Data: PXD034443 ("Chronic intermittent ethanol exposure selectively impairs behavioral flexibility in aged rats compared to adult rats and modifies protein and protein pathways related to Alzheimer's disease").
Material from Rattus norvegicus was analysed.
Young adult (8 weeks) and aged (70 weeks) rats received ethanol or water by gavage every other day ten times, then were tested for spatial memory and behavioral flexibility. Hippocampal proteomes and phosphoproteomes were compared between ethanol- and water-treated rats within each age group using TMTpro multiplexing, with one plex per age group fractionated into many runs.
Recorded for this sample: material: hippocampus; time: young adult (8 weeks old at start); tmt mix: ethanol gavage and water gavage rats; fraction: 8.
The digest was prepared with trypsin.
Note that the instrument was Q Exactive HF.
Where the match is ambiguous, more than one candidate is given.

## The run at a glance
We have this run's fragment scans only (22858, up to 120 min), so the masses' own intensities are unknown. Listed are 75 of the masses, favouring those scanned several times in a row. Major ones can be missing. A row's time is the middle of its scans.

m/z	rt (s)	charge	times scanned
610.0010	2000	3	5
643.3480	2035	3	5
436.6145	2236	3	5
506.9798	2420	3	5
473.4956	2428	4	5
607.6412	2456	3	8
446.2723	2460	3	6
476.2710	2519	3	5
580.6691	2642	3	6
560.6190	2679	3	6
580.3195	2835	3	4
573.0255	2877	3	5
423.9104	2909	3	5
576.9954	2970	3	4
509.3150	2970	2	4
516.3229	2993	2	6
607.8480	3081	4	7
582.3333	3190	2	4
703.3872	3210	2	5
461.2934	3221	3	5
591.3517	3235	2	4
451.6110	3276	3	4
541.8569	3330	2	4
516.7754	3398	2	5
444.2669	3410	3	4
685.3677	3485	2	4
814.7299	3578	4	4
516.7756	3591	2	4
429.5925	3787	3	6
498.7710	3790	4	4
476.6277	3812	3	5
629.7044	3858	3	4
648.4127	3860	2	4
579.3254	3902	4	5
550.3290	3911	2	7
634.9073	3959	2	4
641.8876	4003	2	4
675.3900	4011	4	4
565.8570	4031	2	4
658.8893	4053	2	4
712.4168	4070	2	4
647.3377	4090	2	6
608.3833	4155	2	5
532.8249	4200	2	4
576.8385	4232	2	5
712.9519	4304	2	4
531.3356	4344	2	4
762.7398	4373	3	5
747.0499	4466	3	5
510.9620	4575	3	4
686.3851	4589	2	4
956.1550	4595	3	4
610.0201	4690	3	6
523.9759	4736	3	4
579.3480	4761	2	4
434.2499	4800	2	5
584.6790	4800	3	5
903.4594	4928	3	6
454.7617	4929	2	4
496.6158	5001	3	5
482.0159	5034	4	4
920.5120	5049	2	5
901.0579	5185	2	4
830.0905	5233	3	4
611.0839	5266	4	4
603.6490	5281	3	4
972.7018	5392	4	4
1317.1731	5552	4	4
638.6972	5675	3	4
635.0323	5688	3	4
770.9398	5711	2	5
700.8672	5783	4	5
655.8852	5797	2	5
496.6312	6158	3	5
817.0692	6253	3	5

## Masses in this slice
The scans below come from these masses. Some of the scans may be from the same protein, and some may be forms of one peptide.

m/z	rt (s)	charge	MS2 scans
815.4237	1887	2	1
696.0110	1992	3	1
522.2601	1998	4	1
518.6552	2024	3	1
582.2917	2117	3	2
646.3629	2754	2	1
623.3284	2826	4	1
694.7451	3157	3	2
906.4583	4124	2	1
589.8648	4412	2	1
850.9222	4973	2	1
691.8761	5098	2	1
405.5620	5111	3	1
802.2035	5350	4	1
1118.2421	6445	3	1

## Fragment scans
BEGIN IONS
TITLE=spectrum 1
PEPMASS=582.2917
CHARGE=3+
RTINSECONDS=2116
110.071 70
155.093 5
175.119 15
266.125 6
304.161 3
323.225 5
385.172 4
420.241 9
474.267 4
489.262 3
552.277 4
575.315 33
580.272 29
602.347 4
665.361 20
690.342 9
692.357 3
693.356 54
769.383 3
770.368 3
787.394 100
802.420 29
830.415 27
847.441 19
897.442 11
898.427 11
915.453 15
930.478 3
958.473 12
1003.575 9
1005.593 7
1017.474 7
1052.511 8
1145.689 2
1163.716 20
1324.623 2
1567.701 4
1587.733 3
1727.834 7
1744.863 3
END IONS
Candidates, best first:
1. [+304.2071]-DC[+57.0215]LHQPDTAVER, probability 0.99
Protein: Double C2-like domain-containing protein alpha (Doc2a, P70611)
Explained peaks:
immonium H 110.071
y1 175.119
internal HQ 266.125
y2 304.161
internal PDTA 385.172
b1 420.241
y4 474.267
a2 552.277
y5 575.315
b2 580.272
a3 665.361
y6 690.342
b3 693.356
y7-H2O 769.383
y7-NH3 770.368
y7 787.394
a4 802.420
b4 830.415
y8-H2O 897.442
y8-NH3 898.427
y8 915.453
a5 930.478
b5 958.473
y9 1052.511
b9-H2O 1324.623
p 1744.863

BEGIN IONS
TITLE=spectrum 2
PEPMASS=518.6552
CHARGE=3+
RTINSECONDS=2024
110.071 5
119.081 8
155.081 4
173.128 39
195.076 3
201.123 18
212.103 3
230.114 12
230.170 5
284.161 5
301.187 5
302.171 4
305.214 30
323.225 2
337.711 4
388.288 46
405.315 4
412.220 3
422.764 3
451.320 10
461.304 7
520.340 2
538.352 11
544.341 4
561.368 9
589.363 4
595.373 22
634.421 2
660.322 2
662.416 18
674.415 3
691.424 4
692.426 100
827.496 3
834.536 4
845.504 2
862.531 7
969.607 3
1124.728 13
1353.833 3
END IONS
Candidates, best first:
1. SLTQK[+304.2071]PGSK[+304.2071], probability 0.99
Protein: Regulating synaptic membrane exocytosis protein 1 (Rims1, Q9JIR4)
Explained peaks:
internal PG 155.081
a2 173.128
b2 201.123
internal TQ-H2O 212.103
internal TQ 230.114
b3-H2O 284.161
b3 302.171
cleaved tag 305.214
y4-H2O++ 337.711
b4-H2O 412.220
b5-H2O++ 422.764
y1 451.320
y2-H2O 520.340
y2 538.352
internal QK[+304.2071] 561.368
y3 595.373
internal TQK[+304.2071] 662.416
y4-H2O 674.415
y4 692.426
a5 834.536
b5-NH3 845.504
b5 862.531
y5 1124.728
y7 1353.833

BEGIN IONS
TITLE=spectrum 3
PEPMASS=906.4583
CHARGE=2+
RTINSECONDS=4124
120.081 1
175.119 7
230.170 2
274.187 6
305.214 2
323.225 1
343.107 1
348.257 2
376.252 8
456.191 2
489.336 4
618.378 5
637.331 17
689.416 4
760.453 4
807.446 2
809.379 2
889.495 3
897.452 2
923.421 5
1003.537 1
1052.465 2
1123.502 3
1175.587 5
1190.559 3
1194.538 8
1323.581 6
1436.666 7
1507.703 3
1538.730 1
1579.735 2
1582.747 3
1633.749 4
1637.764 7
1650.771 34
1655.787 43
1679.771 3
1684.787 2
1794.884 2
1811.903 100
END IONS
Candidates, best first:
1. [+304.2071]-AIEAAENGDFSEVR, probability 0.99
Protein: Selenoprotein O (Selenoo, B2GVA1)
Explained peaks:
immonium F 120.081
y1 175.119
y2 274.187
cleaved tag 305.214
a1 348.257
b1 376.252
b2 489.336
b3 618.378
y5 637.331
b4 689.416
b5 760.453
y7 809.379
b6 889.495
p-H2O++ 897.452
y8 923.421
b7 1003.537
y9 1052.465
y10 1123.502
b9 1175.587
y11 1194.538
y12 1323.581
y13 1436.666
b12 1538.730
p 1811.903

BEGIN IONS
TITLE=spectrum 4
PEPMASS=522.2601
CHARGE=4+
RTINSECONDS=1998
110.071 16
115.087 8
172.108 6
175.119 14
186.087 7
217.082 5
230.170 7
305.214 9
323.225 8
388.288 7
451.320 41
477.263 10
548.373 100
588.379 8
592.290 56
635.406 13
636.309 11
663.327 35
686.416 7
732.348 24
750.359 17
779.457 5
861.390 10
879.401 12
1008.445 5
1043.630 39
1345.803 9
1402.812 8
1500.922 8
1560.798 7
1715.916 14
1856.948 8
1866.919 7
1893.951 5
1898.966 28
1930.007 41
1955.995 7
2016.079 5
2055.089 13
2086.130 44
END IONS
Candidates, best first:
1. [+304.2071]-GDDASEEGQNGSSPK[+304.2071], probability 0.99
Protein: Alpha-adducin (Add1, Q63028)
Explained peaks:
internal GQ 186.087
internal SE 217.082
cleaved tag 305.214
y1 451.320
b2 477.263
y2 548.373
b3 592.290
y3 635.406
b4 663.327
b5-H2O 732.348
b5 750.359
y5 779.457
b6-H2O 861.390
b6 879.401
b7 1008.445

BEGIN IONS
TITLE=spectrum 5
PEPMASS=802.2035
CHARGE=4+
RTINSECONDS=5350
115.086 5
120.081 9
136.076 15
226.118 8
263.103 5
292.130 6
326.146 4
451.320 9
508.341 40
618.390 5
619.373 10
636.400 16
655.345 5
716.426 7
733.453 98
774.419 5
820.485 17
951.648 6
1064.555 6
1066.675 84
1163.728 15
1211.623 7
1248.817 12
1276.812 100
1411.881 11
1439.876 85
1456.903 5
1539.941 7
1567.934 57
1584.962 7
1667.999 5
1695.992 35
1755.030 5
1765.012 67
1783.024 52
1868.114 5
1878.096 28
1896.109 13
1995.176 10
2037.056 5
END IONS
Candidates, best first:
1. [+304.2071]-K[+304.2071]TLDPLYQQSLVFDESPQGK[+304.2071], probability 0.99
Protein: Regulating synaptic membrane exocytosis protein 1 (Rims1, Q9JIR4)
Explained peaks:
immonium F 120.081
immonium Y 136.076
internal PQ 226.118
internal FD 263.103
internal YQ 292.130
y1 451.320
y2 508.341
y3-H2O 618.390
y3-NH3 619.373
y3 636.400
y4-NH3 716.426
y4 733.453
y5 820.485
b3 951.648
y7 1064.555
b4 1066.675
b5 1163.728
y8 1211.623
a6 1248.817
b6 1276.812
a7 1411.881
b7 1439.876
a8 1539.941
b8 1567.934
a9 1667.999
b9 1695.992
a10 1755.030
b10-H2O 1765.012
b10 1783.024
a11 1868.114
b11-H2O 1878.096
b11 1896.109
b12 1995.176

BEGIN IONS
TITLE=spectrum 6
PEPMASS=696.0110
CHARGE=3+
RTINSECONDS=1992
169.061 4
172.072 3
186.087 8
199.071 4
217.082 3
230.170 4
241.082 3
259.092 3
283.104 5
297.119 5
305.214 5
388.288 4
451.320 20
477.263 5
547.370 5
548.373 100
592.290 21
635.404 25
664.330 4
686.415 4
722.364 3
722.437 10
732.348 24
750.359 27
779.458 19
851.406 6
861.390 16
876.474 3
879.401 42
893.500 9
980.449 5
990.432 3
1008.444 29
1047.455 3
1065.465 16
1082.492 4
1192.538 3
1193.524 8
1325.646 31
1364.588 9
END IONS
Same neutral mass as scan 4, at another charge and at about the same time. Recurring here: scan 4's b3, b5, b6, b7, y1, y2, y3 and y5.
Candidates, best first:
1. [+304.2071]-GDDASEEGQNGSSPK[+304.2071], probability 0.99
Protein: Alpha-adducin (Add1, Q63028)
Explained peaks:
internal NG 172.072
internal GQ 186.087
internal SE-H2O 199.071
internal SE 217.082
internal EE-H2O 241.082
internal EE 259.092
cleaved tag 305.214
y1 451.320
b2 477.263
y2 548.373
b3 592.290
y3 635.404
a5 722.364
y4 722.437
b5-H2O 732.348
b5 750.359
y5 779.458
a6 851.406
b6-H2O 861.390
y6-NH3 876.474
b6 879.401
y6 893.500
a7 980.449
b7-H2O 990.432
b7 1008.444
b8-H2O 1047.455
b8 1065.465
b9 1193.524
b11 1364.588

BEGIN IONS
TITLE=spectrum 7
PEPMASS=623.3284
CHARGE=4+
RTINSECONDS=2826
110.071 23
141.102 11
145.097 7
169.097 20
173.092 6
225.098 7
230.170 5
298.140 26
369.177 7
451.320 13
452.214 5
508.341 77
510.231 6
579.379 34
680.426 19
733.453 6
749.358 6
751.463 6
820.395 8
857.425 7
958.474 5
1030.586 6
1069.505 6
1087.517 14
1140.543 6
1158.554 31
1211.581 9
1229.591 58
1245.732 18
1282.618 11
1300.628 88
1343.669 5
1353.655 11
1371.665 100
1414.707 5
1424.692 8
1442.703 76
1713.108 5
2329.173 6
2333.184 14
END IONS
Candidates, best first:
1. HSDVALPHTEAAAAAPAEATAGK[+304.2071], probability 0.99
Protein: Regulating synaptic membrane exocytosis protein 1 (Rims1, Q9JIR4)
Explained peaks:
immonium H 110.071
internal AP-CO 141.102
internal AT-CO 145.097
internal AP 169.097
internal AT 173.092
b2 225.098
internal PAE 298.140
internal APAE 369.177
y1 451.320
y2 508.341
b5 510.231
y3 579.379
y4 680.426
y5-H2O 733.453
y5 751.463
b8 857.425
b9 958.474
y8-H2O 1030.586
b10-H2O 1069.505
b10 1087.517
b11-H2O 1140.543
b11 1158.554
b12-H2O 1211.581
b12 1229.591
b13-H2O 1282.618
b13 1300.628
a14 1343.669
b14-H2O 1353.655
b14 1371.665
a15 1414.707
b15-H2O 1424.692
b15 1442.703

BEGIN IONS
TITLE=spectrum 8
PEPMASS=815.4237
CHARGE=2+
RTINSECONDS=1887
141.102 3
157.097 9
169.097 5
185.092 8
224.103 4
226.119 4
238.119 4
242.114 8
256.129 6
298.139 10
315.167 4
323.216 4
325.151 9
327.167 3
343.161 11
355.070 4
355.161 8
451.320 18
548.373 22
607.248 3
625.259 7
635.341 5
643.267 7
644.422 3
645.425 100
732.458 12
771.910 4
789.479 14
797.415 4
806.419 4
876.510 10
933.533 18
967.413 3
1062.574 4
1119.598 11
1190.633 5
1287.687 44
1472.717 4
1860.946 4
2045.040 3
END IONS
Candidates, best first:
1. SPGTPAGEGSGSPPK[+304.2071], probability 0.99
Protein: Alpha-adducin (Add1, Q63028)
Explained peaks:
internal PA-CO 141.102
a2 157.097
internal PA 169.097
b2 185.092
b3-H2O 224.103
internal PAG 226.119
internal PGT-H2O 238.119
b3 242.114
internal PGT 256.129
a4 315.167
b4-H2O 325.151
internal GTPA 327.167
b4 343.161
internal PAGE 355.161
y1 451.320
y2 548.373
y11-H2O++ 635.341
y3 645.425
y4 732.458
y14++ 771.910
y5 789.479
p-H2O++ 806.419
y6 876.510
y7 933.533
b12-H2O 967.413
y8 1062.574
y9 1119.598
y10 1190.633
y11 1287.687

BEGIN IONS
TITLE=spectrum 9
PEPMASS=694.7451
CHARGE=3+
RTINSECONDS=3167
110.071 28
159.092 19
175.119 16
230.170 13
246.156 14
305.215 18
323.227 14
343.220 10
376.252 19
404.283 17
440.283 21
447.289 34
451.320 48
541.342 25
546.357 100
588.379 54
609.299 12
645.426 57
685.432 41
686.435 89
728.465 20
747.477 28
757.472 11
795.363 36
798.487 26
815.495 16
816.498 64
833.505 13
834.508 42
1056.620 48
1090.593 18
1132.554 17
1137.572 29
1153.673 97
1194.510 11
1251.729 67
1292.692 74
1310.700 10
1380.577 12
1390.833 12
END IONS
Candidates, best first:
1. [+304.2071]-AAVVTSPPPTTAPHK[+304.2071], probability 0.99
Protein: Alpha-adducin (Add1, Q63028)
Explained peaks:
immonium H 110.071
cleaved tag 305.215
y3++ 343.220
b1 376.252
b2 447.289
y1 451.320
b3 546.357
y2 588.379
b4 645.426
y3 685.432
b5-H2O 728.465
b6-H2O 815.495
b6 833.505

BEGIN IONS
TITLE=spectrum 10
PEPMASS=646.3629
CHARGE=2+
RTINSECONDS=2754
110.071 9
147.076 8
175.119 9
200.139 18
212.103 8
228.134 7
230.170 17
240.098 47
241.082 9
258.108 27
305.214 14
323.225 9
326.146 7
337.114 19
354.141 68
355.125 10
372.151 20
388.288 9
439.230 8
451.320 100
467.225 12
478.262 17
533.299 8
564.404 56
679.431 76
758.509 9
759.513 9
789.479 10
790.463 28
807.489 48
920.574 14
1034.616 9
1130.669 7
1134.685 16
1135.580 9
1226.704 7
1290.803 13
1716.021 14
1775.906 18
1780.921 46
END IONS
Candidates, best first:
1. EQNLQDIK[+304.2071], probability 0.99
Protein: Alpha-adducin (Add1, Q63028)
Explained peaks:
internal NL-CO 200.139
internal NL 228.134
b2-H2O 240.098
b2-NH3 241.082
b2 258.108
cleaved tag 305.214
b3-H2O 354.141
b3-NH3 355.125
b3 372.151
y1 451.320
b4-H2O 467.225
y2 564.404
y3 679.431
y4-H2O 789.479
y4-NH3 790.463
y4 807.489
y5 920.574
y6 1034.616

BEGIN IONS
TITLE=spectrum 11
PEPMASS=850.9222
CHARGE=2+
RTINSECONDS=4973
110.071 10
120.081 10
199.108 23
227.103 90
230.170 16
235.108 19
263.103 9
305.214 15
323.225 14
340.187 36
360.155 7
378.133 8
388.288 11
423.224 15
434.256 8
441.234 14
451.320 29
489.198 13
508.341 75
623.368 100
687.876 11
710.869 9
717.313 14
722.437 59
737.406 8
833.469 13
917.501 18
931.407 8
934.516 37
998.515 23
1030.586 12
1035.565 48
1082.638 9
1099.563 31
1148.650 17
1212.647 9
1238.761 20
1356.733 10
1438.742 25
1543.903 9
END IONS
Candidates, best first:
1. DFPELTM[+15.9949]EVDGK[+304.2071], probability 0.99
Protein: V-type proton ATPase catalytic subunit A (Atp6v1a, A0A1W2Q641)
Explained peaks:
immonium F 120.081
internal PE-CO 199.108
internal PE 227.103
a2 235.108
b2 263.103
cleaved tag 305.214
internal PEL 340.187
b3 360.155
internal TM[+15.9949]E 378.133
internal PELT 441.234
y1 451.320
b4 489.198
y2 508.341
y3 623.368
y10-H2O++ 710.869
internal PELTM[+15.9949]E 717.313
y4 722.437
y5-H2O 833.469
y6-CH4SO 934.516
y6 998.515
y7-CH4SO 1035.565
y7 1099.563
y8-CH4SO 1148.650
y8 1212.647
y10 1438.742

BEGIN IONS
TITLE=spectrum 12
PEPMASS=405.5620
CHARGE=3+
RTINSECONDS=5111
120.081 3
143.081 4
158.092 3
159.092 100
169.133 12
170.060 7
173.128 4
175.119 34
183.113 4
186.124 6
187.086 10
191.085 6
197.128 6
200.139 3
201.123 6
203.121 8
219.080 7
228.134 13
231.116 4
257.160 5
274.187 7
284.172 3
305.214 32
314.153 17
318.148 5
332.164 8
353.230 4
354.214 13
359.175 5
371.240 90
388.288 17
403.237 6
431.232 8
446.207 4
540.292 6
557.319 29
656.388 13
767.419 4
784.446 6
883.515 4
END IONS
Candidates, best first:
1. LSMVQVWPVR, probability 0.99
Protein: V-type proton ATPase catalytic subunit A (Atp6v1a, A0A1W2Q641)
Explained peaks:
y1-NH3 158.092
immonium W 159.092
internal PV-CO 169.133
a2 173.128
y1 175.119
b2-H2O 183.113
y3++ 186.124
internal SM-CO 191.085
internal PV 197.128
internal VQ-CO 200.139
b2 201.123
internal MV-CO 203.121
internal SM 219.080
internal VQ 228.134
internal MV 231.116
y2-NH3 257.160
y2 274.187
b3-H2O 314.153
internal SMV 318.148
b3 332.164
y3-H2O 353.230
y3-NH3 354.214
internal MVQ 359.175
y3 371.240
a4 403.237
b4 431.232
internal SMVQ 446.207
y4-NH3 540.292
y4 557.319
y5 656.388
y6-NH3 767.419
y6 784.446
y7 883.515

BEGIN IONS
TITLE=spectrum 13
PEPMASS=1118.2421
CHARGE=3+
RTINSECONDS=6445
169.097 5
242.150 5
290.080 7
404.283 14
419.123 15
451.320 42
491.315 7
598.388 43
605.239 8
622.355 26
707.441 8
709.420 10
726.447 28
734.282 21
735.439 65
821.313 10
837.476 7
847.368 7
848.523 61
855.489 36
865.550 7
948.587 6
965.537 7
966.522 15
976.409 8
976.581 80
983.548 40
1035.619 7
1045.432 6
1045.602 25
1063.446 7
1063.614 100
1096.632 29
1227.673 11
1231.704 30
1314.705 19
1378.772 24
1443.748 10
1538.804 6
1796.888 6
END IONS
Candidates, best first:
1. [+304.2071]-VSMILQSPAFC[+57.0215]EELESMIQEQFK[+304.2071], probability 0.99
Protein: Alpha-adducin (Add1, Q63028)
Explained peaks:
internal PA 169.097
internal LQ 242.150
internal C[+57.0215]E 290.080
b1 404.283
internal C[+57.0215]EE 419.123
y1 451.320
b2 491.315
y2 598.388
internal PAFC[+57.0215]E 605.239
b3 622.355
a4 707.441
y3-NH3 709.420
y3 726.447
internal PAFC[+57.0215]EE 734.282
b4 735.439
y4-H2O 837.476
b5 848.523
y4 855.489
a6 948.587
y5-H2O 965.537
y5-NH3 966.522
b6 976.581
y5 983.548
a7 1035.619
b7-H2O 1045.602
b7 1063.614
y6 1096.632
y7 1227.673
b9 1231.704
y8 1314.705
b10 1378.772
y9 1443.748
b11 1538.804
b13 1796.888

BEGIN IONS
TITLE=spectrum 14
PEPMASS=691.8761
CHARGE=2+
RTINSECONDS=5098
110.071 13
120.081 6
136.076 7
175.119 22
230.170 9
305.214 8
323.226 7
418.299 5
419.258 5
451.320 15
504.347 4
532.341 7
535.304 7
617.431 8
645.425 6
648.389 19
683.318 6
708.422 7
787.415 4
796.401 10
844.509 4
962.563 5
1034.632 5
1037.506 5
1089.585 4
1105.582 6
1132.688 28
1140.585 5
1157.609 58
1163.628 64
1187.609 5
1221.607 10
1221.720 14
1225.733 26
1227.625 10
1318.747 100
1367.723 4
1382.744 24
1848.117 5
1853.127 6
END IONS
Candidates, best first:
1. [+304.2071]-NIIM[+15.9949]AVMDR, probability 0.85
Protein: Regulating synaptic membrane exocytosis protein 1 (Rims1, Q9JIR4)
Explained peaks:
y1 175.119
cleaved tag 305.214
b1 419.258
a2 504.347
b2 532.341
a3 617.431
b3 645.425
y7-CH4SO 787.415
b6 962.563
p 1382.744

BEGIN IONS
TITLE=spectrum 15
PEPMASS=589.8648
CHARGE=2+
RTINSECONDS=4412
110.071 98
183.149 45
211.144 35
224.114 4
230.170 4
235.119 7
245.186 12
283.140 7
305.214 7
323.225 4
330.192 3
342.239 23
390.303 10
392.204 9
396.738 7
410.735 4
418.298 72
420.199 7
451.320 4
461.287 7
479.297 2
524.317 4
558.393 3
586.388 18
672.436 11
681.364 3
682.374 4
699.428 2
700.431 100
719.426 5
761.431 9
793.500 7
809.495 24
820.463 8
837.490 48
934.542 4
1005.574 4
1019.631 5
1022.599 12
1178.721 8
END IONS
Candidates, best first:
1. [+304.2071]-LPANHPLL, probability 0.99
Protein: V-type proton ATPase catalytic subunit A (Atp6v1a, A0A1W2Q641)
Explained peaks:
immonium H 110.071
internal PL-CO 183.149
internal PL 211.144
internal HP 235.119
y2 245.186
internal PAN 283.140
cleaved tag 305.214
y3 342.239
a1 390.303
b5-NH3++ 410.735
b1 418.298
internal PANH 420.199
y4-H2O 461.287
y4 479.297
b7++ 524.317
a3 558.393
b3 586.388
a4 672.436
b4 700.431
y7 761.431
a5 809.495
b5-NH3 820.463
b5 837.490
b6 934.542
p 1178.721

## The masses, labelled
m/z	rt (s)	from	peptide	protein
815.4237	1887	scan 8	SPGTPAGEGSGSPPK[+304.2071]	Add1
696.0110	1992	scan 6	[+304.2071]-GDDASEEGQNGSSPK[+304.2071]	Add1
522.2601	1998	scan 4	[+304.2071]-GDDASEEGQNGSSPK[+304.2071]	Add1
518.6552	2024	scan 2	SLTQK[+304.2071]PGSK[+304.2071]	Rims1
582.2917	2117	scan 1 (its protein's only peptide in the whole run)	[+304.2071]-DC[+57.0215]LHQPDTAVER	Doc2a (rests on one peptide)
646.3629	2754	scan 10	EQNLQDIK[+304.2071]	Add1
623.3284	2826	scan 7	HSDVALPHTEAAAAAPAEATAGK[+304.2071]	Rims1
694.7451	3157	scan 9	[+304.2071]-AAVVTSPPPTTAPHK[+304.2071]	Add1
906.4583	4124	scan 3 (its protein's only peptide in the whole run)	[+304.2071]-AIEAAENGDFSEVR	Selenoo (rests on one peptide)
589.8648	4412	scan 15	[+304.2071]-LPANHPLL	Atp6v1a
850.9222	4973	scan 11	DFPELTM[+15.9949]EVDGK[+304.2071]	Atp6v1a
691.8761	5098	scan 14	[+304.2071]-NIIM[+15.9949]AVMDR	Rims1
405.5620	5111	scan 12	LSMVQVWPVR	Atp6v1a
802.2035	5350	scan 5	[+304.2071]-K[+304.2071]TLDPLYQQSLVFDESPQGK[+304.2071]	Rims1
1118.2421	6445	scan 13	[+304.2071]-VSMILQSPAFC[+57.0215]EELESMIQEQFK[+304.2071]	Add1

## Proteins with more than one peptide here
- Scans 2, 5, 7 and 14: 4 peptides of Regulating synaptic membrane exocytosis protein 1 (Rims1, Q9JIR4). These scans cover residues 34-42, 412-434, 1485-1493 and 1521-1540 of its 1615 residues.
- Scans 4, 6, 8, 9, 10 and 13: 5 peptides of Alpha-adducin (Add1, Q63028). These scans cover residues 7-21, 58-80, 355-369, 453-467 and 508-515 of its 735 residues.
- Scans 11, 12 and 15: 3 peptides of V-type proton ATPase catalytic subunit A (Atp6v1a, A0A1W2Q641). These scans cover residues 249-258, 267-274 and 336-347 of its 663 residues.